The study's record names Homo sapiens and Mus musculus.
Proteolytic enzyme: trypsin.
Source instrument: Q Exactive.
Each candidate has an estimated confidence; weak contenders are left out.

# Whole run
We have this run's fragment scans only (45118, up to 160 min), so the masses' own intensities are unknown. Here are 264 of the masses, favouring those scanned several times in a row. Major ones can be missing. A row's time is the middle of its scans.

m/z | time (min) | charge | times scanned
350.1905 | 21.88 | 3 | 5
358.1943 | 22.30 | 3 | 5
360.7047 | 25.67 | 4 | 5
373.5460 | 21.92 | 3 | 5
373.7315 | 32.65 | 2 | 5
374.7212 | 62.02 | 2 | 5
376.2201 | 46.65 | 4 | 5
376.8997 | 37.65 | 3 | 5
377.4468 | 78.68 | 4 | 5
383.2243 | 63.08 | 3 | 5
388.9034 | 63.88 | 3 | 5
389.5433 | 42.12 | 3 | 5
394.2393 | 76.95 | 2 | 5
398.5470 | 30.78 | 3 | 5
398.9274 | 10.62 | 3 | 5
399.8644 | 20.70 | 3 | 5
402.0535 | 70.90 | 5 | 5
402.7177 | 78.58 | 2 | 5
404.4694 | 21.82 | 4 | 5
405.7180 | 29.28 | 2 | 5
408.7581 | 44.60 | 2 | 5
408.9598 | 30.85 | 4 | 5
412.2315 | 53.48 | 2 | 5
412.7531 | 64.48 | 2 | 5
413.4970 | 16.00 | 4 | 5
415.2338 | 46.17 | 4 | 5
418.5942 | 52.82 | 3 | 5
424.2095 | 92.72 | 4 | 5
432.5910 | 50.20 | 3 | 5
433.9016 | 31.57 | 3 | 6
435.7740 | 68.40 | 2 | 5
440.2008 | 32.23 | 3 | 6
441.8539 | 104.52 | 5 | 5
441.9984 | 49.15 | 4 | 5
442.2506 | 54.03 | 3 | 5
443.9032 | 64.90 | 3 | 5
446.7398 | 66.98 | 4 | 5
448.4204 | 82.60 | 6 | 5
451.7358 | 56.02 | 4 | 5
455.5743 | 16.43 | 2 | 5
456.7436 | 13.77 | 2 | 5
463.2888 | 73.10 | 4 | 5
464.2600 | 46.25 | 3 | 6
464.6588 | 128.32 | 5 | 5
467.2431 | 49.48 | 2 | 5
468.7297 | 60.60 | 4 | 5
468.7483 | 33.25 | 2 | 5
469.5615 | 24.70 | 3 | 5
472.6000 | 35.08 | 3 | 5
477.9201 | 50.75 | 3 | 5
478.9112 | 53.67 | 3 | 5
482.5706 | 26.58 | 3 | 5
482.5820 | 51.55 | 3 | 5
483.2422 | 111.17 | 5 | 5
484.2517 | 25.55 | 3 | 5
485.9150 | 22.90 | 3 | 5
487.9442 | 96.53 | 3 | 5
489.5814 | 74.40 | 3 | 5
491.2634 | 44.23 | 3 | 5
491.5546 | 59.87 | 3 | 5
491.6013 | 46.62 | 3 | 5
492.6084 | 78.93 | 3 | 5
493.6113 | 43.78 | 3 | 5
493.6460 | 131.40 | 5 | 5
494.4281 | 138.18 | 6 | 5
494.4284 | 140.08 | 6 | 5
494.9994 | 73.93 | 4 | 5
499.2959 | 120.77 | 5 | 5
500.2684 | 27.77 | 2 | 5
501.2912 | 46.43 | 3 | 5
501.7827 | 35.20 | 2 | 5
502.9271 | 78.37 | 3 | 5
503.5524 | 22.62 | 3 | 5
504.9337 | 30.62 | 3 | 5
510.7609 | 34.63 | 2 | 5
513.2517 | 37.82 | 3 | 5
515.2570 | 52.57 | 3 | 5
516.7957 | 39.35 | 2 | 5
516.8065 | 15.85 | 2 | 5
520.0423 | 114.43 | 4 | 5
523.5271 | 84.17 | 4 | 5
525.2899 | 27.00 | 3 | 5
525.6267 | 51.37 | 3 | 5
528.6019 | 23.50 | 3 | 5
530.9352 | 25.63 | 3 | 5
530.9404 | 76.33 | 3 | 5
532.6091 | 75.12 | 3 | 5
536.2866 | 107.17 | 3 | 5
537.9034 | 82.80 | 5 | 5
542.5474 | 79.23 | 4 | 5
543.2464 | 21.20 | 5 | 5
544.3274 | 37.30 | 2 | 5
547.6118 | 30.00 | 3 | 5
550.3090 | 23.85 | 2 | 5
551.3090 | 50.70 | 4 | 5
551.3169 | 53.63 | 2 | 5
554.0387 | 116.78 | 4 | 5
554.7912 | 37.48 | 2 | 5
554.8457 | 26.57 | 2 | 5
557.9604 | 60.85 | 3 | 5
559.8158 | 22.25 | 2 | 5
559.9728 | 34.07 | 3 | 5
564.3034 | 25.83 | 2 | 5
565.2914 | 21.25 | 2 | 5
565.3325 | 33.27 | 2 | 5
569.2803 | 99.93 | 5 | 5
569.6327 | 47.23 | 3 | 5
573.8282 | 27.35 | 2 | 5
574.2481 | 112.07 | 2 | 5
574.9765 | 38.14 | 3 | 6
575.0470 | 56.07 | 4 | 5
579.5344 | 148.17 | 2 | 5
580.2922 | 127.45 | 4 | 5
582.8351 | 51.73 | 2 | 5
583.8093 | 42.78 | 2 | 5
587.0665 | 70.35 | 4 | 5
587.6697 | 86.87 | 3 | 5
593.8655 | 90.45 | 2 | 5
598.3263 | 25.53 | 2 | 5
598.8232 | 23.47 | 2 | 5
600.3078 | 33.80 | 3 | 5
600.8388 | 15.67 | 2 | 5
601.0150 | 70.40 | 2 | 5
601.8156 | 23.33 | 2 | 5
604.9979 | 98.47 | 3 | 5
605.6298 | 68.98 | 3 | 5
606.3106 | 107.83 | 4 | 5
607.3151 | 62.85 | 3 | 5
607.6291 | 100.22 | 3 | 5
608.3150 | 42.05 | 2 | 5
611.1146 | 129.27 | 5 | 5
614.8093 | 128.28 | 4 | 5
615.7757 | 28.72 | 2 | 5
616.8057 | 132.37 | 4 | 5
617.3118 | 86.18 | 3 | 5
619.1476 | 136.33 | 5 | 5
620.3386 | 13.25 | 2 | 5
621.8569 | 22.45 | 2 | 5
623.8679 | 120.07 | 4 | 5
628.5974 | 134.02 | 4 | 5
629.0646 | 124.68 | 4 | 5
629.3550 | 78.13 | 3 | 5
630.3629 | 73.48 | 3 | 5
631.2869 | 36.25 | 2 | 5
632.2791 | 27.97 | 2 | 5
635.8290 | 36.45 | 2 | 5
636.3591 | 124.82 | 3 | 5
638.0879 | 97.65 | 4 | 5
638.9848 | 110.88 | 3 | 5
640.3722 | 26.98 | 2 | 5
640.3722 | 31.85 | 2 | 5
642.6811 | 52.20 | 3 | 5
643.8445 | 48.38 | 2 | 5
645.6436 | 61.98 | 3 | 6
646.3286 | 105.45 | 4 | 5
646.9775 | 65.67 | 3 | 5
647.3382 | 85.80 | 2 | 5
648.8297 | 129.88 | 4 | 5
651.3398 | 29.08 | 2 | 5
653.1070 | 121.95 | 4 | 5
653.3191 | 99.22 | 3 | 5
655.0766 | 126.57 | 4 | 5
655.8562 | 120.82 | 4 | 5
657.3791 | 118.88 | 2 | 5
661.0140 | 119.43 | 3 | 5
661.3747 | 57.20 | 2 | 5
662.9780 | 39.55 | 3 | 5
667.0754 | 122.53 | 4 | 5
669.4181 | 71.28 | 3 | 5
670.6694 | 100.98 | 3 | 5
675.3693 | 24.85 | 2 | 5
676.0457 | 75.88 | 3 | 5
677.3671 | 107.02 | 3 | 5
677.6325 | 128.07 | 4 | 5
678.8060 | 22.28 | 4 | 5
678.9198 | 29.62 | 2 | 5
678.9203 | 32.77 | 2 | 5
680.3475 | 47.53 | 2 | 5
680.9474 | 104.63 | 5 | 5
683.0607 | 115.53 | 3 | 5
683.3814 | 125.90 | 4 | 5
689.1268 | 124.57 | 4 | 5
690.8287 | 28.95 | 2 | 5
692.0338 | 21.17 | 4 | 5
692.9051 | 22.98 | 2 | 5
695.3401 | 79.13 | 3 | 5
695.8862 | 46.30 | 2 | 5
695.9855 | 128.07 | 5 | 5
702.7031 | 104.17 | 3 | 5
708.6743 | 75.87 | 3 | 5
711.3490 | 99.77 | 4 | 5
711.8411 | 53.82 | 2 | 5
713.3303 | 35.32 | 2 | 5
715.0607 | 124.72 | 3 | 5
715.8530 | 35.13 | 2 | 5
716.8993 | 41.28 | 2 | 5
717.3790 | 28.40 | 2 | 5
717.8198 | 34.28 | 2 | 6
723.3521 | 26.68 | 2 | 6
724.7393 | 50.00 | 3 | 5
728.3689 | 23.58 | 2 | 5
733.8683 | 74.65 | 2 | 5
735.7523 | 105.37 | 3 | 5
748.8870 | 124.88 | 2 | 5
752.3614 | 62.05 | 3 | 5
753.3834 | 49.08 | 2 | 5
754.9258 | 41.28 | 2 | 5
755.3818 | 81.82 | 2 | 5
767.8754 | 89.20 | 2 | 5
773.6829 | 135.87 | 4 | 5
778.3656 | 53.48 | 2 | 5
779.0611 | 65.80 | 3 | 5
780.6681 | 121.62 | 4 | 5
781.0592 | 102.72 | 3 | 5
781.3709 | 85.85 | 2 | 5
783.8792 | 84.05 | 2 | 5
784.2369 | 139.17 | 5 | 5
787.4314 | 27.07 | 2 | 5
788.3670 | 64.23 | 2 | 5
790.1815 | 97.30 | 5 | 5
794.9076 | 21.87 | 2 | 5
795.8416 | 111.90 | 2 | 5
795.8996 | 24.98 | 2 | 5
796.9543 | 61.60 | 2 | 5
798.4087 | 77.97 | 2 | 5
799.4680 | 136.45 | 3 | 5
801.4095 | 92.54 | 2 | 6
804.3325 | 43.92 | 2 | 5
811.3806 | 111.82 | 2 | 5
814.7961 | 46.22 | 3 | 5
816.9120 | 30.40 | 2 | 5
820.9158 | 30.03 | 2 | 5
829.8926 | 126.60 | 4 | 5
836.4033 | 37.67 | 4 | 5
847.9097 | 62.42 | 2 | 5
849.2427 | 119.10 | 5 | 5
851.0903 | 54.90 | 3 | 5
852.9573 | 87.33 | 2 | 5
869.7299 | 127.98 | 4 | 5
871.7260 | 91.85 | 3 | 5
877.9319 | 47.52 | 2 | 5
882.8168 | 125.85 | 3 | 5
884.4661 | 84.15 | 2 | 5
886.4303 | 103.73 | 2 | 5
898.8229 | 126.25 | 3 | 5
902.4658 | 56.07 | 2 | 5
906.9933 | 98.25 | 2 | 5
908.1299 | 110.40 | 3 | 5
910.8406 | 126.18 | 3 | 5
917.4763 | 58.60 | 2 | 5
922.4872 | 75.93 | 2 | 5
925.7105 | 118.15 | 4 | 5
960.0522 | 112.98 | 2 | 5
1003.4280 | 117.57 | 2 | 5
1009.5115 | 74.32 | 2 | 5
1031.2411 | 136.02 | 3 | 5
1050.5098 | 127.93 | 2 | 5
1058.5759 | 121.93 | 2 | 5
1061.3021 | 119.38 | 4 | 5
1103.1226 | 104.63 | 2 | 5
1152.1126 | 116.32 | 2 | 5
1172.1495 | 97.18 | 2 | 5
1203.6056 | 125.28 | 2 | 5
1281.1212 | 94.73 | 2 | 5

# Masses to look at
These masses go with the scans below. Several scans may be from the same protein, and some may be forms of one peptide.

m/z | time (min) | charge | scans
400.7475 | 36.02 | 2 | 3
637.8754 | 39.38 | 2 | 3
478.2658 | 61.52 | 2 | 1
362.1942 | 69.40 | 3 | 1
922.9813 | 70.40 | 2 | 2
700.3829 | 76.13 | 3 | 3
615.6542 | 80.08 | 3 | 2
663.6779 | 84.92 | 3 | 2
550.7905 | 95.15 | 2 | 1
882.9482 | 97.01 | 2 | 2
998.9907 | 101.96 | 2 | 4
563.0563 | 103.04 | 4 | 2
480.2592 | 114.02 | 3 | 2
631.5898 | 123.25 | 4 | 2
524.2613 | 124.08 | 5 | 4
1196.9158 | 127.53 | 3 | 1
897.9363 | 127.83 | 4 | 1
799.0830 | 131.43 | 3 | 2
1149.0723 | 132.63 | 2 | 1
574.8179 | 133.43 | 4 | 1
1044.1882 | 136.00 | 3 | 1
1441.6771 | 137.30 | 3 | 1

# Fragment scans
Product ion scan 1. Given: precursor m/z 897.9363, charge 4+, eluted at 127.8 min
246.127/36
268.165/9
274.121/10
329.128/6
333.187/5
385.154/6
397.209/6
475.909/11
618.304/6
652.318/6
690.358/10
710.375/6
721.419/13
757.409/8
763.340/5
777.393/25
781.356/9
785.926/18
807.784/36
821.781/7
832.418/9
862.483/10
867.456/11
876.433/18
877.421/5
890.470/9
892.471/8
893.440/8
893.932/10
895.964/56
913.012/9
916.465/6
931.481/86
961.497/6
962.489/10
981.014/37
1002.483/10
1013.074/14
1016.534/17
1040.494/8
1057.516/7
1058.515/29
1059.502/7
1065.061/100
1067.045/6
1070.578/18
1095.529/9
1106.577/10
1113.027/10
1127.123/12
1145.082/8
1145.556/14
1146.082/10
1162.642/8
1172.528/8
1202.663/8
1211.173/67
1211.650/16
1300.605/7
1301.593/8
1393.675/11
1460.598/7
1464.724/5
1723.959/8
Labelled peaks: 721.419 = y5, 757.409 = y12²⁺, 785.926 = y13²⁺, 867.456 = y14²⁺, 895.964 = y15²⁺, 931.481 = y16²⁺, 981.014 = y17²⁺, 1016.534 = y18²⁺, 1065.061 = y19²⁺, 710.375 = y19³⁺, 1145.082 = y20²⁺, 781.356 = b6, 1057.516 = b8, 1172.528 = b9, 1300.605 = b10, 1460.598 = b11, 916.465 = y7-NH3, 385.154 = b3-H2O, 763.340 = b6-H2O, 876.433 = b7-H2O, 877.421 = b7-NH3, 893.440 = parent-H2O⁴⁺, 246.127 = int IC[+57.0215]-CO, 268.165 = int PAV, 274.121 = int IC[+57.0215], 329.128 = int C[+57.0215]PA, 397.209 = int GPIE
Likeliest peptide: EIC[+57.0215]SKYIYDQC[+57.0215]PAVAGYGPIEQLPDYNRIR
ID confidence: 0.90
Also possible: none close
From: Cytochrome b-c1 complex subunit 1, mitochondrial (UQCRC1, P31930)

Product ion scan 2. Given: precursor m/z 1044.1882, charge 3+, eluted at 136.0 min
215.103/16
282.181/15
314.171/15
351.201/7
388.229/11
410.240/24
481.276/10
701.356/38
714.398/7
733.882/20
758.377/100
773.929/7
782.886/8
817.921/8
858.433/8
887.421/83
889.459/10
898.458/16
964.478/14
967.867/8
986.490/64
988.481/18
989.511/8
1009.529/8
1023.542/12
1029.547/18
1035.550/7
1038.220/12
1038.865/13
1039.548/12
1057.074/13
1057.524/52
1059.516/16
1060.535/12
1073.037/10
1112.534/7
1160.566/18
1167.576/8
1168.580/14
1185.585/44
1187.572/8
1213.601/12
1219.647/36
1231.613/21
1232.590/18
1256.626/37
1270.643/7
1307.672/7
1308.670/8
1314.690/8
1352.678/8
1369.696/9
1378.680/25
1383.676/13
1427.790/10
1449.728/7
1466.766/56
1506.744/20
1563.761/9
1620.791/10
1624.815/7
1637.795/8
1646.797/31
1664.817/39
Labelled peaks: 388.229 = y3, 701.356 = y6, 758.377 = y7, 887.421 = y8, 986.490 = y9, 1057.524 = y10, 1185.585 = y11, 1256.626 = y12, 1369.696 = y13, 1466.766 = y14, 733.882 = y14²⁺, 1624.815 = y16, 215.103 = b2, 314.171 = b3, 988.481 = b8, 1059.516 = b9, 1160.566 = b10, 1231.613 = b11, 1378.680 = b12, 1506.744 = b13, 1563.761 = b14, 1664.817 = b15, 1073.037 = b20²⁺, 1307.672 = b25²⁺, 1167.576 = y11-H2O, 1168.580 = y11-NH3, 1352.678 = y13-NH3, 1449.728 = y14-NH3, 1213.601 = b11-H2O, 1646.797 = b15-H2O, 964.478 = b18-H2O²⁺, 282.181 = int PLA, 410.240 = int PLAQ, 481.276 = int PLAQA
Likeliest peptide: DVVFNYLHATAFQGTPLAQAVEGPSENVR
ID confidence: 0.99
Also possible: none close
From: Cytochrome b-c1 complex subunit 1, mitochondrial (UQCRC1, P31930)

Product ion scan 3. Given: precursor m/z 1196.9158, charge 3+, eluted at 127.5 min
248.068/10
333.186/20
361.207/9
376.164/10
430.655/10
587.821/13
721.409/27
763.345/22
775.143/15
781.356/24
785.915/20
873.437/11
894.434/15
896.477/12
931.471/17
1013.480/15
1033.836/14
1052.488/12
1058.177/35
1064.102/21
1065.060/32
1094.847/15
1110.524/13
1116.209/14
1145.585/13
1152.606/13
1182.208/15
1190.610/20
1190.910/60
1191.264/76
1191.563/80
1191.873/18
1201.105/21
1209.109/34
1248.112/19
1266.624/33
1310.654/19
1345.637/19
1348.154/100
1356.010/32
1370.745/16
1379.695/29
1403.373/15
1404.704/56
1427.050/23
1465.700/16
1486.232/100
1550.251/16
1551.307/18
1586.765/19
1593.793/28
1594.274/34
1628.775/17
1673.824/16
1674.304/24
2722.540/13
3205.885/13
The same neutral mass as scan 1, at another charge and at about the same time. Recurring here: that scan's b6, y5, y13²⁺, y16²⁺ and y19²⁺.
Labelled peaks: 721.409 = y5, 361.207 = y5²⁺, 587.821 = y9²⁺, 785.915 = y13²⁺, 931.471 = y16²⁺, 1065.060 = y19²⁺, 1209.109 = y21²⁺, 1266.624 = y22²⁺, 1348.154 = y23²⁺, 1404.704 = y24²⁺, 1486.232 = y25²⁺, 1550.251 = y26²⁺, 1593.793 = y27²⁺, 1673.824 = y28²⁺, 1116.209 = y28³⁺, 781.356 = b6, 894.434 = b7, 763.345 = b6-H2O, 1190.910 = parent-H2O³⁺, 248.068 = int C[+57.0215]S, 376.164 = int C[+57.0215]SK
Likeliest peptide: EIC[+57.0215]SKYIYDQC[+57.0215]PAVAGYGPIEQLPDYNRIR
ID confidence: 0.90
Also possible: none close
From: Cytochrome b-c1 complex subunit 1, mitochondrial (UQCRC1, P31930)

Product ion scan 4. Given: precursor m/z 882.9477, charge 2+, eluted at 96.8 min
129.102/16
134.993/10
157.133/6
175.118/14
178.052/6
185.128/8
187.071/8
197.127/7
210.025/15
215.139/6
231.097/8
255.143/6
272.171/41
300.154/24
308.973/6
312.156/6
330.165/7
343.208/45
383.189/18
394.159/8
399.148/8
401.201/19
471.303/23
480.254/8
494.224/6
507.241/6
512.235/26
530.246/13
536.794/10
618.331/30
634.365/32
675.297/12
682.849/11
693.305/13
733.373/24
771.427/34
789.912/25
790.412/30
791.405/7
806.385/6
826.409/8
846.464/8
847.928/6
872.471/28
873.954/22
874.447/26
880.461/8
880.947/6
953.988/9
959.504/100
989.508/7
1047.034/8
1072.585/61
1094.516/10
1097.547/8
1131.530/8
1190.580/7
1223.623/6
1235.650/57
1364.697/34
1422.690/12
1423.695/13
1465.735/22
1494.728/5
Labelled peaks: 175.118 = y1, 272.171 = y2, 343.208 = y3, 471.303 = y4, 634.365 = y5, 771.427 = y6, 872.471 = y7, 959.504 = y8, 480.254 = y8²⁺, 1072.585 = y9, 536.794 = y9²⁺, 1235.650 = y10, 618.331 = y10²⁺, 1364.697 = y11, 682.849 = y11²⁺, 1465.735 = y12, 733.373 = y12²⁺, 789.912 = y13²⁺, 187.071 = b2, 300.154 = b3, 401.201 = b4, 530.246 = b5, 693.305 = b6, 806.385 = b7, 1131.530 = b10, 1422.690 = b12, 255.143 = y2-NH3, 383.189 = b4-H2O, 512.235 = b5-H2O, 675.297 = b6-H2O, 197.127 = int LT-H2O, 215.139 = int LT, 231.097 = int TE, 312.156 = int DLT-H2O, 330.165 = int DLT, 394.159 = int TEY, 507.241 = int LTEY, 790.412 = y13²⁺ isotope, 1423.695 = b12 isotope
Likeliest peptide: ADLTEYLSTHYKAPR
ID confidence: 0.99
Also possible: none close
From: Cytochrome b-c1 complex subunit 1, mitochondrial (UQCRC1, P31930)

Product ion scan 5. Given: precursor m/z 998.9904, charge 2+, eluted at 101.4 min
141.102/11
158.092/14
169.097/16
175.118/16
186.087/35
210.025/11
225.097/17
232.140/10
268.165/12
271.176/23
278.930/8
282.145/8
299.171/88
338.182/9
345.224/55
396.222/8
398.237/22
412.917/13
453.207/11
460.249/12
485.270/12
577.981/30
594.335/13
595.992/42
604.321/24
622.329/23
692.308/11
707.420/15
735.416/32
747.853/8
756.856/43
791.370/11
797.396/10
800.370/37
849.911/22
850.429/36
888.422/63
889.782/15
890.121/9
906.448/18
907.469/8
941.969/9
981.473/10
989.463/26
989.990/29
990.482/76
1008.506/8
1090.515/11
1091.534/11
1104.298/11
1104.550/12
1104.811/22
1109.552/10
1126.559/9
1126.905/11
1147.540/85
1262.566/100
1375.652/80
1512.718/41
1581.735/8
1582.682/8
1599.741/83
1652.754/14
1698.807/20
Labelled peaks: 175.118 = y1, 232.140 = y2, 345.224 = y3, 460.249 = y4, 692.308 = y6, 791.370 = y7, 888.422 = y8, 989.463 = y9, 1090.515 = y10, 1147.540 = y11, 1262.566 = y12, 1375.652 = y13, 1512.718 = y14, 756.856 = y14²⁺, 1599.741 = y15, 800.370 = y15²⁺, 1698.807 = y16, 849.911 = y16²⁺, 906.448 = y17²⁺, 941.969 = y18²⁺, 186.087 = b2, 299.171 = b3, 398.237 = b4, 485.270 = b5, 622.329 = b6, 735.416 = b7, 907.469 = b9, 1008.506 = b10, 1109.552 = b11, 1652.754 = b16, 747.853 = y14-H2O²⁺, 1581.735 = y15-H2O, 282.145 = b3-NH3, 604.321 = b6-H2O, 1091.534 = b11-H2O, 158.092 = a2, 271.176 = a3, 594.335 = a6, 707.420 = a7, 989.990 = parent-H2O²⁺, 990.482 = parent-NH3²⁺, 225.097 = int SH, 338.182 = int SHL, 453.207 = int SHLD
Likeliest peptide: NALVSHLDGTTPVCEDIGR
ID confidence: 0.99
Also possible: none close
From: Cytochrome b-c1 complex subunit 1, mitochondrial (UQCRC1, P31930)

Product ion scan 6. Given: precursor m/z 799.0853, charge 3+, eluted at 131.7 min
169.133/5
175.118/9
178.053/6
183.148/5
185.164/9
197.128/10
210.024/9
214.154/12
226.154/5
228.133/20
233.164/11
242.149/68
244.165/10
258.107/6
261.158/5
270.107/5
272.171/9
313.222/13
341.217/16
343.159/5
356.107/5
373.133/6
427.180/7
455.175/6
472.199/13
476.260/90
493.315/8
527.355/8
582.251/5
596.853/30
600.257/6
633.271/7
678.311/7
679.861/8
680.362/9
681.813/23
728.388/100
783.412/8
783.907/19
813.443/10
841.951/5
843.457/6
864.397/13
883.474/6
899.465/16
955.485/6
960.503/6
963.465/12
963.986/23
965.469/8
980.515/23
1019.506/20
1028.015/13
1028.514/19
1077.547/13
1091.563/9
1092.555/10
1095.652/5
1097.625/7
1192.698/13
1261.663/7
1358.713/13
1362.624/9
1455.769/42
Labelled peaks: 175.118 = y1, 476.260 = y4, 864.397 = y7, 963.465 = y8, 1091.563 = y9, 1261.663 = y11, 1358.713 = y12, 679.861 = y12²⁺, 1455.769 = y13, 728.388 = y13²⁺, 841.951 = y15²⁺, 899.465 = y16²⁺, 963.986 = y17²⁺, 1028.015 = y18²⁺, 1077.547 = y19²⁺, 242.149 = b3, 341.217 = b4, 783.412 = y14-H2O²⁺, 783.907 = y14-NH3²⁺, 1019.506 = b10-H2O, 214.154 = a3, 313.222 = a4, 228.133 = int VQ, 258.107 = int QE, 343.159 = int DVQ, 373.133 = int QED, 472.199 = int VQED, 493.315 = int PPGLK, 680.362 = y12²⁺ isotope, 1028.514 = y18²⁺ isotope
Likeliest peptide: AGIVQEDVQPPGLKVWSDPFGR
ID confidence: 0.99
Also possible: none close
From: Small integral membrane protein 20 (SMIM20, Q8N5G0)

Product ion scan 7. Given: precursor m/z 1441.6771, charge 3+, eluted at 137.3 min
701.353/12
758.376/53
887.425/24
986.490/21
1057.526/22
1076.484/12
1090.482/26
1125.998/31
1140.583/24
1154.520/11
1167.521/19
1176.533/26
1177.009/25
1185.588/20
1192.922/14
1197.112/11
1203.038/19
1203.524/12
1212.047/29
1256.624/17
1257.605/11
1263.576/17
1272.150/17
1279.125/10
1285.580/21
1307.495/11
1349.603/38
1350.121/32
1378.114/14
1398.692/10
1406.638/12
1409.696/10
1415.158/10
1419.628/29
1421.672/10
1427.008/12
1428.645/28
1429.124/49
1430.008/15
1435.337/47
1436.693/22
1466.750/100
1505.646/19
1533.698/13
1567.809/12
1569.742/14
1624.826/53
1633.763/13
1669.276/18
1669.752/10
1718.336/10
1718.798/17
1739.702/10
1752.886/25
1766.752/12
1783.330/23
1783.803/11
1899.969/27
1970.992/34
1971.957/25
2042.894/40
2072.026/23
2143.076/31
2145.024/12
Labelled peaks: 701.353 = y6, 758.376 = y7, 887.425 = y8, 986.490 = y9, 1057.526 = y10, 1185.588 = y11, 1256.624 = y12, 1466.750 = y14, 1567.809 = y15, 1624.826 = y16, 1752.886 = y17, 1899.969 = y18, 1970.992 = y19, 2072.026 = y20, 2143.076 = y21, 1140.583 = y22²⁺, 1197.112 = y23²⁺, 1307.495 = b11, 1505.646 = b13, 1766.752 = b15, 2042.894 = b17, 1090.482 = b18²⁺, 1125.998 = b19²⁺, 1176.533 = b20²⁺, 1212.047 = b21²⁺, 1285.580 = b22²⁺, 1349.603 = b23²⁺, 1378.114 = b24²⁺, 1428.645 = b25²⁺, 1533.698 = b27²⁺, 1718.336 = b31²⁺, 1167.521 = b20-H2O²⁺, 1203.038 = b21-H2O²⁺, 1203.524 = b21-NH3²⁺, 1419.628 = b25-H2O²⁺, 1435.337 = parent-H2O³⁺
Likeliest peptide: EMQENDASMRDVVFNYLHATAFQGTPLAQAVEGPSENVR at M+1
ID confidence: 0.90
Also possible: none close
From: Cytochrome b-c1 complex subunit 1, mitochondrial (UQCRC1, P31930)

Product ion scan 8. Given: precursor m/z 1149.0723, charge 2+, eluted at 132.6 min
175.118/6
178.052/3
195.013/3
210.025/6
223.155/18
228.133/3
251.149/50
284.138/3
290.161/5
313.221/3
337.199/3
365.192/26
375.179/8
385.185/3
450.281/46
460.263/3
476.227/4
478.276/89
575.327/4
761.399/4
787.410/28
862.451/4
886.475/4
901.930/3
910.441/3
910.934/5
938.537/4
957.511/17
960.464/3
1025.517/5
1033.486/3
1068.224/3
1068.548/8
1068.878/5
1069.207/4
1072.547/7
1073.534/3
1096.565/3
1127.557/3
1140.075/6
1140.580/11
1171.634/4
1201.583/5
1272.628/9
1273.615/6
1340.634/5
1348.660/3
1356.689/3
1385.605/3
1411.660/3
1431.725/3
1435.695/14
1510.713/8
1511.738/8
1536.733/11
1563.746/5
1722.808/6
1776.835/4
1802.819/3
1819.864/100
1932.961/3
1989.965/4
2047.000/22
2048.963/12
Labelled peaks: 175.118 = y1, 375.179 = y3, 476.227 = y4, 787.410 = y7, 886.475 = y8, 957.511 = y9, 1072.547 = y10, 1201.583 = y11, 1272.628 = y12, 1435.695 = y13, 1536.733 = y14, 1722.808 = y15, 1819.864 = y16, 910.441 = y16²⁺, 1932.961 = y17, 1989.965 = y18, 2047.000 = y19, 251.149 = b2, 365.192 = b4, 478.276 = b5, 575.327 = b6, 761.399 = b7, 862.451 = b8, 1025.517 = b9, 1096.565 = b10, 1340.634 = b12, 1411.660 = b13, 1510.713 = b14, 1802.819 = y16-NH3, 901.930 = y16-NH3²⁺, 290.161 = b3-H2O, 460.263 = b5-H2O, 223.155 = a2, 337.199 = a4, 450.281 = a5, 1140.075 = parent-H2O²⁺, 228.133 = int LGG, 284.138 = int PW, 385.185 = int PWT, 1140.580 = parent-H2O²⁺ isotope
Likeliest peptide: HLGGIPWTYAEDAVPTLTPCR
ID confidence: 0.99
Also possible: none close
From: Cytochrome b-c1 complex subunit 1, mitochondrial (UQCRC1, P31930)

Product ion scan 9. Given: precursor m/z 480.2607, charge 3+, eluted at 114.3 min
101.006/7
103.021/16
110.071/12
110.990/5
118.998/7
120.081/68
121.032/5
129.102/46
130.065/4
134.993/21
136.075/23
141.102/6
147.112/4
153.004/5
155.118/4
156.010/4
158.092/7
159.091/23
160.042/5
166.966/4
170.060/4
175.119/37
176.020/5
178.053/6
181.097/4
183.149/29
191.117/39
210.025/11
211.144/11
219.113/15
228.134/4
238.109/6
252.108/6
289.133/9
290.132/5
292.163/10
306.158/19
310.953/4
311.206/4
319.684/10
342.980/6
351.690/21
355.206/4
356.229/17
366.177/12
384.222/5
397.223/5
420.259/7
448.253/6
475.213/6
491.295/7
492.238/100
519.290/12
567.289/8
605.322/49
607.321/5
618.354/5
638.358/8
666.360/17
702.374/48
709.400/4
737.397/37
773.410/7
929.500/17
Labelled peaks: 175.119 = y1, 306.158 = y2, 492.238 = y3, 605.322 = y4, 702.374 = y5, 351.690 = y5²⁺, 773.410 = y6, 929.500 = y8, 219.113 = b2, 567.289 = b5, 666.360 = b6, 737.397 = b7, 158.092 = y1-NH3, 289.133 = y2-NH3, 475.213 = y3-NH3, 238.109 = y3-NH3²⁺, 191.117 = a2, 709.400 = a7, 183.149 = int PL-CO, 211.144 = int PL, 228.134 = int GVA, 292.163 = int YK, 356.229 = int KGVA, 397.223 = int PLW, 448.253 = int YKGV, 120.081 = immonium F, 136.075 = immonium Y, 159.091 = immonium W
Likeliest peptide: AFYKGVAPLWMR
ID confidence: 0.99
Also possible: none close
From: Solute carrier family 25 member 3 (SLC25A3, Q00325)

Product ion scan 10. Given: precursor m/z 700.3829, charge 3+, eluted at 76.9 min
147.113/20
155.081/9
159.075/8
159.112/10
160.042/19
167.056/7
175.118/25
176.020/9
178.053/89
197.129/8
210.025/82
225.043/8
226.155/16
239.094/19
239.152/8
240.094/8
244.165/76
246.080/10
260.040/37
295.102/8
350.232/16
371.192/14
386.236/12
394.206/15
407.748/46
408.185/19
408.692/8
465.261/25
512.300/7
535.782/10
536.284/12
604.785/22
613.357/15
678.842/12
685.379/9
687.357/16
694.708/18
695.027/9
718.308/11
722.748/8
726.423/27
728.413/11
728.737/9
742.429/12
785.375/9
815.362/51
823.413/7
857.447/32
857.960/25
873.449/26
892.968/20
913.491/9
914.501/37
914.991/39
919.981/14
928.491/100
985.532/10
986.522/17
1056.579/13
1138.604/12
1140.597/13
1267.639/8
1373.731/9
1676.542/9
Labelled peaks: 147.113 = y1, 244.165 = y2, 386.236 = y4, 985.532 = y9, 1056.579 = y10, 1373.731 = y13, 687.357 = y13²⁺, 726.423 = b6, 857.447 = b15²⁺, 892.968 = b16²⁺, 928.491 = b17²⁺, 226.155 = y2-H2O, 678.842 = y13-NH3²⁺, 913.491 = y17-H2O²⁺, 239.152 = b2-NH3, 919.981 = b17-NH3²⁺, 694.708 = parent-NH3³⁺
Likeliest peptide: VRIQTQPGYANTLRDAAPK
ID confidence: 0.90
Also possible: none close
From: Solute carrier family 25 member 3 (SLC25A3, Q00325)

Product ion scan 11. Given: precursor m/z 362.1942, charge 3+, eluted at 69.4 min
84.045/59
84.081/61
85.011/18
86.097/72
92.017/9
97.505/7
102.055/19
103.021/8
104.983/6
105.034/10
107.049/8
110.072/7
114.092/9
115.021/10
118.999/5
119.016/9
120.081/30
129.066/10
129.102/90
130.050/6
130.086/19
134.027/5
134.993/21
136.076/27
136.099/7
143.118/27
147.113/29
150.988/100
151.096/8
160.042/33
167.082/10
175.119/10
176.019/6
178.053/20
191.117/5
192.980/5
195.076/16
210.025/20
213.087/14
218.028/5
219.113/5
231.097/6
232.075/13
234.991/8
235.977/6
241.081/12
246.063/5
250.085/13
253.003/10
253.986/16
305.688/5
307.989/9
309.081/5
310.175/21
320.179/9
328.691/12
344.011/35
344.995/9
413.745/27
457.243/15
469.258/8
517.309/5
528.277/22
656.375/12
Labelled peaks: 147.113 = y1, 310.175 = y2, 457.243 = y3, 528.277 = y4, 656.375 = y5, 328.691 = y5²⁺, 413.745 = y7²⁺, 129.102 = y1-H2O, 130.086 = y1-NH3, 320.179 = y5-NH3²⁺, 469.258 = y8-H2O²⁺, 241.081 = b2-H2O, 102.055 = a1, 231.097 = a2, 84.045 = immonium E-H2O, 84.081 = immonium K-NH3, 86.097 = immonium L/I, 120.081 = immonium F, 136.076 = immonium Y
Likeliest peptide: EEGLKAFYK
ID confidence: 0.99
Also possible: none close
From: Solute carrier family 25 member 3 (SLC25A3, Q00325)

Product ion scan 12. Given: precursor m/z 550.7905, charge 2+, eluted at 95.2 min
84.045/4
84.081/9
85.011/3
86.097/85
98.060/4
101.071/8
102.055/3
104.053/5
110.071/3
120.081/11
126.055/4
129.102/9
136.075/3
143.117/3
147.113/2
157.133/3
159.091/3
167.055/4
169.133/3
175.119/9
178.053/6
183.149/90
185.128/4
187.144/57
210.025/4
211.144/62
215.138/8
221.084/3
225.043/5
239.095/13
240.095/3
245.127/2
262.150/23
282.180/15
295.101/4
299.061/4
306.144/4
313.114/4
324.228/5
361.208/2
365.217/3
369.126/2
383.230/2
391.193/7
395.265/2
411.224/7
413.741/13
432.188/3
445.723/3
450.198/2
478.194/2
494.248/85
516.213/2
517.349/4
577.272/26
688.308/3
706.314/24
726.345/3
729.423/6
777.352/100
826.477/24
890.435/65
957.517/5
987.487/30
Labelled peaks: 175.119 = y1, 262.150 = y2, 391.193 = y3, 577.272 = y4, 706.314 = y5, 777.352 = y6, 890.435 = y7, 445.723 = y7²⁺, 987.487 = y8, 494.248 = y8²⁺, 211.144 = b2, 324.228 = b3, 395.265 = b4, 245.127 = y2-NH3, 688.308 = y5-H2O, 183.149 = a2, 157.133 = int LA-CO, 185.128 = int LA, 282.180 = int PLA, 411.224 = int PLAE, 726.345 = int PLAEWE, 84.045 = immonium E-H2O, 86.097 = immonium L/I, 102.055 = immonium E, 159.091 = immonium W
Likeliest peptide: IPLAEWESR
ID confidence: 0.99
Also possible: none close
From: Cytochrome b-c1 complex subunit 1, mitochondrial (UQCRC1, P31930)

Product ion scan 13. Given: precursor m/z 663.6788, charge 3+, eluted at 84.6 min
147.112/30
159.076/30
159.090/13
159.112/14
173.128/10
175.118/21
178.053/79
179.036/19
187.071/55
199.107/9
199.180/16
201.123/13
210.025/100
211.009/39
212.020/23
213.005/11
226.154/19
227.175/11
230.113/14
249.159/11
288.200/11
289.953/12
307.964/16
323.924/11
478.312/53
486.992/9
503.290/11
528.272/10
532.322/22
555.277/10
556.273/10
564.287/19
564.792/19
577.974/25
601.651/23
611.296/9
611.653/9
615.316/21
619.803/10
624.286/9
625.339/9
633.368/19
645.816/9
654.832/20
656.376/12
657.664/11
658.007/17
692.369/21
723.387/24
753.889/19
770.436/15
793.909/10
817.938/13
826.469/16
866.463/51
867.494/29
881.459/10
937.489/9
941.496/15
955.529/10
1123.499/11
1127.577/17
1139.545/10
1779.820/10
Relative to scan 11, the neutral mass is about 904.45 Da heavier. Recurring here: scan 11's y1, y4 and y5.
Labelled peaks: 147.112 = y1, 528.272 = y4, 656.376 = y5, 826.469 = y7, 955.529 = y8, 753.889 = y12²⁺, 817.938 = y13²⁺, 866.463 = y14²⁺, 577.974 = y14³⁺, 601.651 = y15³⁺, 937.489 = y16²⁺, 187.071 = b2, 159.076 = a2, 230.113 = a3, 657.664 = parent-H2O³⁺, 658.007 = parent-NH3³⁺
Likeliest peptide: DAAPKMYKEEGLKAFYK
ID confidence: 0.99
Also possible: none close
From: Solute carrier family 25 member 3 (SLC25A3, Q00325)

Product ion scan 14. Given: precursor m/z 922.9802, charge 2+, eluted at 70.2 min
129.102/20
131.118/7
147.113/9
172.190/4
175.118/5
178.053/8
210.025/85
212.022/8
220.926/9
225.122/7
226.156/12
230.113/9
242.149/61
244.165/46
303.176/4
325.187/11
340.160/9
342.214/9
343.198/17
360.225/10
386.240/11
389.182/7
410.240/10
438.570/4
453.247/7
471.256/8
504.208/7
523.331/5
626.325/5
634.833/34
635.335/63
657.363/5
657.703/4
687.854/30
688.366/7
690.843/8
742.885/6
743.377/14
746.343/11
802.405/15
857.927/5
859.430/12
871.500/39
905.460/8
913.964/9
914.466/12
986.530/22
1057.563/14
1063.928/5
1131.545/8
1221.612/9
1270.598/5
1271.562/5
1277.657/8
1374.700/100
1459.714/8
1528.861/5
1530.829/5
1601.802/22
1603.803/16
Against scan 10, this peptide measures about 254.18 Da lighter. Shared peaks include scan 10's y1, y2 and y4.
Labelled peaks: 147.113 = y1, 244.165 = y2, 386.240 = y4, 657.363 = y6, 871.500 = y8, 986.530 = y9, 1057.563 = y10, 1277.657 = y12, 1374.700 = y13, 687.854 = y13²⁺, 1603.803 = y15, 802.405 = y15²⁺, 242.149 = b2, 343.198 = b3, 471.256 = b4, 859.430 = b8, 1459.714 = b13, 1601.802 = b15, 129.102 = y1-H2O, 226.156 = y2-H2O, 742.885 = y14-H2O²⁺, 743.377 = y14-NH3²⁺, 857.927 = y16-NH3²⁺, 225.122 = b2-NH3, 325.187 = b3-H2O, 453.247 = b4-H2O, 913.964 = parent-H2O²⁺, 914.466 = parent-NH3²⁺, 230.113 = int QT, 389.182 = int PGYA, 504.208 = int PGYAN[+0.9840]
Likeliest peptide: IQTQPGYAN[+0.9840]TLRDAAPK
ID confidence: 0.99
Also possible: none close
From: Solute carrier family 25 member 3 (SLC25A3, Q00325)

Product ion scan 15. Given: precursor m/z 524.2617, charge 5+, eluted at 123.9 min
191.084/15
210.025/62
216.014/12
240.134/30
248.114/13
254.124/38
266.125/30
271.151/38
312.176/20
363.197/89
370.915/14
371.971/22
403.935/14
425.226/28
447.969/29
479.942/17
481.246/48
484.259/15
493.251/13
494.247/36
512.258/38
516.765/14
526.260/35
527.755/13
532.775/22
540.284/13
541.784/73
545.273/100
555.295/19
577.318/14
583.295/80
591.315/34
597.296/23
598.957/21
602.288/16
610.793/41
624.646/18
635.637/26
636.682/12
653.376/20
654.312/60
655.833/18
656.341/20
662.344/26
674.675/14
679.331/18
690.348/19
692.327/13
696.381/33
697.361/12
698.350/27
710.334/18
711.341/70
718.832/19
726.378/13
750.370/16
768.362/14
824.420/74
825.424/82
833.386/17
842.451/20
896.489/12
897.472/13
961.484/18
Labelled peaks: 363.197 = y3, 526.260 = y4, 597.296 = y5, 711.341 = y6, 824.420 = y7, 961.484 = y8, 481.246 = y8²⁺, 516.765 = y9²⁺, 545.273 = y10²⁺, 610.793 = y11²⁺, 654.312 = y12²⁺, 718.832 = y13²⁺, 768.362 = y14²⁺, 271.151 = b2, 425.226 = b4, 512.258 = b5, 583.295 = b6, 696.381 = b7, 825.424 = b8, 541.784 = b10²⁺, 591.315 = b11²⁺, 655.833 = b12²⁺, 602.288 = y11-NH3²⁺, 254.124 = b2-NH3, 494.247 = b5-H2O, 248.114 = b5-NH3²⁺, 532.775 = b10-H2O²⁺, 690.348 = b13-H2O²⁺, 484.259 = a5, 555.295 = a6, 266.125 = int GAH, 656.341 = b12²⁺ isotope
Likeliest peptide: NRPGSALEKEVESMGAHLNAYSTR
ID confidence: 0.99
Also possible: none close
From: Cytochrome b-c1 complex subunit 1, mitochondrial (UQCRC1, P31930)

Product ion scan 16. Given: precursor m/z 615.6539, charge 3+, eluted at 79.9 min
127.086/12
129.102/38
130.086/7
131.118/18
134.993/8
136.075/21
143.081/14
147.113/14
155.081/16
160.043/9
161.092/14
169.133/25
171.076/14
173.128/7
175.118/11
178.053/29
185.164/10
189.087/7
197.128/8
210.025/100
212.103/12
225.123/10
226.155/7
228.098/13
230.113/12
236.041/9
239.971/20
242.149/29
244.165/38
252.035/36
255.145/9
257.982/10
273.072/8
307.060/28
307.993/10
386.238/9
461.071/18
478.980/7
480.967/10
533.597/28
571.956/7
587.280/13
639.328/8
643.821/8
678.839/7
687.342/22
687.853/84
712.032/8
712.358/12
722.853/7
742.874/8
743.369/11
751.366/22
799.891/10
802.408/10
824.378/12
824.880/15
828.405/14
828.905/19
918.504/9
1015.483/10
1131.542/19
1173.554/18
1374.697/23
Labelled peaks: 147.113 = y1, 244.165 = y2, 386.238 = y4, 639.328 = y12²⁺, 1374.697 = y13, 687.853 = y13²⁺, 802.408 = y15²⁺, 242.149 = b2, 129.102 = y1-H2O, 130.086 = y1-NH3, 226.155 = y2-H2O, 742.874 = y14-H2O²⁺, 743.369 = y14-NH3²⁺, 225.123 = b2-NH3, 136.075 = immonium Y
Likeliest peptide: IQTQPGYAN[+0.9840]TLRDAAPK
ID confidence: 0.40
Also possible: none close
From: Solute carrier family 25 member 3 (SLC25A3, Q00325), if the peptide is right

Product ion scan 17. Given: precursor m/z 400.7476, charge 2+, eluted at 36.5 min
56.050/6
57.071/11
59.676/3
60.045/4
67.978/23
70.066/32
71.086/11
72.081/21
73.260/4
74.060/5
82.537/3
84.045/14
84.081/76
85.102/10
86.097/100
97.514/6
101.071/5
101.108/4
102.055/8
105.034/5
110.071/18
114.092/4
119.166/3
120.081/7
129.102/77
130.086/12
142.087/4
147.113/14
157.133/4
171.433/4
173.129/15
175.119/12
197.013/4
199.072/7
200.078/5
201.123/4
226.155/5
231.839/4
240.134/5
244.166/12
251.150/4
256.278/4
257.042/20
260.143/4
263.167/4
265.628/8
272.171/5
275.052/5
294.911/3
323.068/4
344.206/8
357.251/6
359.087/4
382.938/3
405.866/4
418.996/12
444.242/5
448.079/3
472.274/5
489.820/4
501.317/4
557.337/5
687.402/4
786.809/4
Labelled peaks: 147.113 = y1, 244.166 = y2, 357.251 = y3, 472.274 = y4, 687.402 = y6, 344.206 = y6²⁺, 201.123 = b2, 444.242 = b4, 557.337 = b5, 129.102 = y1-H2O, 130.086 = y1-NH3, 226.155 = y2-H2O, 173.129 = a2, 60.045 = immonium S, 70.066 = immonium P, 84.081 = immonium K-NH3, 86.097 = immonium L/I, 101.108 = immonium K
Likeliest peptide: LSKDLPK
ID confidence: 0.90
Also possible: none close
From: Cytochrome b-c1 complex subunit 1, mitochondrial (UQCRC1, P31930)

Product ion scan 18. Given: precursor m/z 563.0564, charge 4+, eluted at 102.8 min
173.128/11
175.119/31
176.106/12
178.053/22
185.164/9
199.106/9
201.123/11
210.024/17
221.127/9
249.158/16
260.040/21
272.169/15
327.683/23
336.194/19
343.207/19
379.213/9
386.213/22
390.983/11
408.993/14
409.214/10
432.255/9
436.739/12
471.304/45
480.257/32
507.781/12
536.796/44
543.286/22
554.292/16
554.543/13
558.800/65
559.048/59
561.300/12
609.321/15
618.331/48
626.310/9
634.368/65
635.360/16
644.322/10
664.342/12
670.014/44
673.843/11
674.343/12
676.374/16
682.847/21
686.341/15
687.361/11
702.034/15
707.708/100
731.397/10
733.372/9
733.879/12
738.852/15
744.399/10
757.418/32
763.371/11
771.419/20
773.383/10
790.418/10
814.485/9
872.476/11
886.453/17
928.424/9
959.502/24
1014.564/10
Against scan 4, the neutral mass is about 484.32 Da heavier. Shared peaks include scan 4's y6, y7, y8, y8²⁺, y9²⁺, y10²⁺, y11²⁺ and y12²⁺. Shifted by that mass: that scan's b5 to 1014.564 (b9 here).
Labelled peaks: 175.119 = y1, 272.169 = y2, 343.207 = y3, 471.304 = y4, 634.368 = y5, 771.419 = y6, 386.213 = y6²⁺, 872.476 = y7, 436.739 = y7²⁺, 959.502 = y8, 480.257 = y8²⁺, 536.796 = y9²⁺, 618.331 = y10²⁺, 682.847 = y11²⁺, 733.372 = y12²⁺, 670.014 = y17³⁺, 707.708 = y18³⁺, 336.194 = b6²⁺, 1014.564 = b9, 507.781 = b9²⁺, 609.321 = y10-H2O²⁺, 673.843 = y11-H2O²⁺, 674.343 = y11-NH3²⁺, 327.683 = b6-NH3²⁺, 558.800 = parent-NH3⁴⁺, 173.128 = int LS-CO, 201.123 = int LS, 559.048 = parent-NH3⁴⁺ isotope, 733.879 = y12²⁺ isotope
Likeliest peptide: KLSRADLTEYLSTHYKAPR
ID confidence: 0.99
Also possible: none close
From: Cytochrome b-c1 complex subunit 1, mitochondrial (UQCRC1, P31930)

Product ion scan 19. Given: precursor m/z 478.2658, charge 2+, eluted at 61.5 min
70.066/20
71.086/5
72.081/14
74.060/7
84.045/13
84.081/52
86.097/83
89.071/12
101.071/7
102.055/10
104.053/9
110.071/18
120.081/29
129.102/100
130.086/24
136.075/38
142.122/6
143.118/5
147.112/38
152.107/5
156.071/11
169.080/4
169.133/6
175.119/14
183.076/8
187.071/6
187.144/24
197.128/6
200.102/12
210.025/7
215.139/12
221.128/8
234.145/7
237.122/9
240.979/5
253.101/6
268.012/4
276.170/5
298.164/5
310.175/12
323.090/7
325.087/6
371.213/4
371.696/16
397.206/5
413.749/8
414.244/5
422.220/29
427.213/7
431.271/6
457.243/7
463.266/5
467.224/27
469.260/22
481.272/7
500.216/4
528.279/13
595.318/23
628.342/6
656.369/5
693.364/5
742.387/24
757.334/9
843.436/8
Against scan 11, the neutral mass is about 129.04 Da lighter. Recurring here: that scan's y1, y2, y3, y4, y5 and y7²⁺.
Labelled peaks: 147.112 = y1, 310.175 = y2, 457.243 = y3, 528.279 = y4, 656.369 = y5, 413.749 = y7²⁺, 187.071 = b2, 129.102 = y1-H2O, 130.086 = y1-NH3, 481.272 = b5-H2O, 628.342 = b6-H2O, 102.055 = a1, 469.260 = parent-H2O²⁺, 84.045 = immonium E-H2O, 84.081 = immonium K-NH3, 86.097 = immonium L/I, 120.081 = immonium F, 136.075 = immonium Y
Likeliest peptide: EGLKAFYK
ID confidence: 0.99
Also possible: none close
From: Solute carrier family 25 member 3 (SLC25A3, Q00325) (or a close relative)

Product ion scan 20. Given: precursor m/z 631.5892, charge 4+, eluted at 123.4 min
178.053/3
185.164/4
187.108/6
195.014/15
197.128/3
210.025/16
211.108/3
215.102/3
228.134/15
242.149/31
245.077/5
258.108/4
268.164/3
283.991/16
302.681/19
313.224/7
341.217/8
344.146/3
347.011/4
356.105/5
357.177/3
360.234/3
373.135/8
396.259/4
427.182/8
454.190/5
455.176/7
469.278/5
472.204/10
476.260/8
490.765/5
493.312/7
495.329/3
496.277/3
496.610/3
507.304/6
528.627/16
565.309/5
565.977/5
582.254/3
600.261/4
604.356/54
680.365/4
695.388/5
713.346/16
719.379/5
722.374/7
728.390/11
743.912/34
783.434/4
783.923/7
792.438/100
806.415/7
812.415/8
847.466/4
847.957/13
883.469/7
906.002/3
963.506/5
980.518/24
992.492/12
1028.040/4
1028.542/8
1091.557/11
Compared with scan 6, this peptide measures about 128.09 Da heavier. Shared peaks include scan 6's b3 and b4. Moved by the same mass, divided by the ion's charge: that scan's y4 to 604.356 (y5 here), y7 to 992.492 (y8 here), y8 to 1091.557 (y9 here), y12²⁺ to 743.912 (y13²⁺ here), y13²⁺ to 792.438 (y14²⁺ here).
Labelled peaks: 360.234 = y3, 507.304 = y4, 604.356 = y5, 302.681 = y5²⁺, 719.379 = y6, 806.415 = y7, 992.492 = y8, 1091.557 = y9, 695.388 = y12²⁺, 743.912 = y13²⁺, 496.277 = y13³⁺, 792.438 = y14²⁺, 528.627 = y14³⁺, 906.002 = y16²⁺, 963.506 = y17²⁺, 1028.040 = y18²⁺, 242.149 = b3, 341.217 = b4, 469.278 = b5, 713.346 = b7, 812.415 = b8, 783.434 = y14-H2O²⁺, 783.923 = y14-NH3²⁺, 847.466 = y15-H2O²⁺, 847.957 = y15-NH3²⁺, 313.224 = a4, 187.108 = int DV-CO, 215.102 = int DV, 228.134 = int VQ, 245.077 = int ED, 258.108 = int QE, 268.164 = int PGL, 344.146 = int EDV, 357.177 = int VQE, 373.135 = int QED, 396.259 = int PGLK, 472.204 = int VQED, 493.312 = int PPGLK, 495.329 = int PGLKV, 496.610 = y13³⁺ isotope, 1028.542 = y18²⁺ isotope
Likeliest peptide: AGIVQEDVQPPGLKVWSDPFGRK
ID confidence: 0.99
Also possible: none close
From: Small integral membrane protein 20 (SMIM20, Q8N5G0)

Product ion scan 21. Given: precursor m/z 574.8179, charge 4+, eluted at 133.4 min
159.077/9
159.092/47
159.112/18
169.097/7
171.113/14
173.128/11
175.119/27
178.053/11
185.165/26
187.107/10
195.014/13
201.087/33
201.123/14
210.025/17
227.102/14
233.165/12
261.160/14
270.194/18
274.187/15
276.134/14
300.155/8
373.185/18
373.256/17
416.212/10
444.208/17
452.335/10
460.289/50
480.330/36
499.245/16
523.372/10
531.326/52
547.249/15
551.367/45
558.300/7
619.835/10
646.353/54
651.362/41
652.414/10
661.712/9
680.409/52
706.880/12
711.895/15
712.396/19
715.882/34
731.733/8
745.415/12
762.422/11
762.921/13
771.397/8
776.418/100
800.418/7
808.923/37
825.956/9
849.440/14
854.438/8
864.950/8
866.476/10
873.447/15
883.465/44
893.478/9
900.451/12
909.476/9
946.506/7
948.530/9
Labelled peaks: 175.119 = y1, 274.187 = y2, 373.256 = y3, 460.289 = y4, 531.326 = y5, 646.353 = y6, 745.415 = y7, 651.362 = y12²⁺, 715.882 = y13²⁺, 808.923 = y14²⁺, 873.447 = y15²⁺, 270.194 = b2, 480.330 = b4, 551.367 = b5, 680.409 = b6, 619.835 = b10²⁺, 711.895 = b12²⁺, 776.418 = b13²⁺, 825.956 = b14²⁺, 883.465 = b15²⁺, 706.880 = y13-H2O²⁺, 900.451 = y16-NH3²⁺, 452.335 = a4, 523.372 = a5, 652.414 = a6, 159.077 = int AS, 159.112 = int SV-CO, 169.097 = int SV-H2O, 187.107 = int SV, 201.087 = int AE, 300.155 = int AEV, 373.185 = int ESR, 159.092 = immonium W, 712.396 = b12²⁺ isotope
Likeliest peptide: RIPLAEWESRIAEVDASVVR
ID confidence: 0.99
Also possible: none close
From: Cytochrome b-c1 complex subunit 1, mitochondrial (UQCRC1, P31930)

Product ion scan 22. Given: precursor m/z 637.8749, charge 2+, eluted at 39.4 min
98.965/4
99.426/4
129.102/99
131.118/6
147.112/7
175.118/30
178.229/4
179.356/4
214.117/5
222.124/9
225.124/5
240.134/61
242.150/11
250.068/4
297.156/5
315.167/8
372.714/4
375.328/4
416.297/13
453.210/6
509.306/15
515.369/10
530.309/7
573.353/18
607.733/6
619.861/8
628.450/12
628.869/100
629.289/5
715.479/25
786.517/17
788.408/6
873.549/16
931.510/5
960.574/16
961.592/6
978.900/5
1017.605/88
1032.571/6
Labelled peaks: 175.118 = y1, 416.297 = y3, 515.369 = y4, 628.450 = y5, 715.479 = y6, 786.517 = y7, 873.549 = y8, 960.574 = y9, 1017.605 = y10, 509.306 = y10²⁺, 573.353 = y11²⁺, 315.167 = b3, 240.134 = b2-H2O, 297.156 = b3-H2O, 629.289 = b7-H2O, 628.869 = parent-H2O²⁺
Likeliest peptide: EKGSSASLVLKR
ID confidence: 0.99
Also possible: none close
From: Solute carrier family 25 member 3 (SLC25A3, Q00325)

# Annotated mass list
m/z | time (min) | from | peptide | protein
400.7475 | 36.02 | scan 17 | LSKDLPK | UQCRC1
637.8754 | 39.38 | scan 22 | EKGSSASLVLKR | SLC25A3
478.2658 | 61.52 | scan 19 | EGLKAFYK | SLC25A3 (or a close relative)
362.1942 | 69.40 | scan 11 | EEGLKAFYK | SLC25A3
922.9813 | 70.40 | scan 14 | IQTQPGYAN[+0.9840]TLRDAAPK | SLC25A3
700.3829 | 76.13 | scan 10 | VRIQTQPGYANTLRDAAPK | SLC25A3
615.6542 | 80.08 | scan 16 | IQTQPGYAN[+0.9840]TLRDAAPK (only a guess) | SLC25A3, if the peptide is right
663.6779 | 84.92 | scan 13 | DAAPKMYKEEGLKAFYK | SLC25A3
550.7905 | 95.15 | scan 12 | IPLAEWESR | UQCRC1
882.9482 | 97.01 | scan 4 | ADLTEYLSTHYKAPR | UQCRC1
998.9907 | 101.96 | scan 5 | NALVSHLDGTTPVCEDIGR | UQCRC1
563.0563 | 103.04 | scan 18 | KLSRADLTEYLSTHYKAPR | UQCRC1
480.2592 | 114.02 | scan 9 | AFYKGVAPLWMR | SLC25A3
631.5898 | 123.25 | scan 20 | AGIVQEDVQPPGLKVWSDPFGRK | SMIM20
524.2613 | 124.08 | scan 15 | NRPGSALEKEVESMGAHLNAYSTR | UQCRC1
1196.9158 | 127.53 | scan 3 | EIC[+57.0215]SKYIYDQC[+57.0215]PAVAGYGPIEQLPDYNRIR | UQCRC1
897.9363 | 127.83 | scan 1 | EIC[+57.0215]SKYIYDQC[+57.0215]PAVAGYGPIEQLPDYNRIR | UQCRC1
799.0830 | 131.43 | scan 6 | AGIVQEDVQPPGLKVWSDPFGR | SMIM20
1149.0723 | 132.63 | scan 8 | HLGGIPWTYAEDAVPTLTPCR | UQCRC1
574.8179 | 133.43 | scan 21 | RIPLAEWESRIAEVDASVVR | UQCRC1
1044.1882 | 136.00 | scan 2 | DVVFNYLHATAFQGTPLAQAVEGPSENVR | UQCRC1
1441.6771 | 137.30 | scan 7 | EMQENDASMRDVVFNYLHATAFQGTPLAQAVEGPSENVR at M+1 | UQCRC1

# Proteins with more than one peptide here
- Scans 1, 2, 3, 4, 5, 7, 8, 12, 15, 17, 18 and 21: 11 peptides of Cytochrome b-c1 complex subunit 1, mitochondrial (UQCRC1, P31930). These scans cover residues 103-126, 136-142, 171-228, 249-269, 397-415 and 423-472 of its 480 residues.
- Scans 6 and 20: 2 peptides of Small integral membrane protein 20 (SMIM20, Q8N5G0). These scans cover residues 45-67 of its 67 residues.
- Scans 9, 10, 11, 13, 14, 19 and 22: 7 peptides of Solute carrier family 25 member 3 (SLC25A3, Q00325). These scans cover residues 188-226 and 294-305 of its 362 residues. 1 of the peptides could also come from a close relative. Scan 16 may belong here too.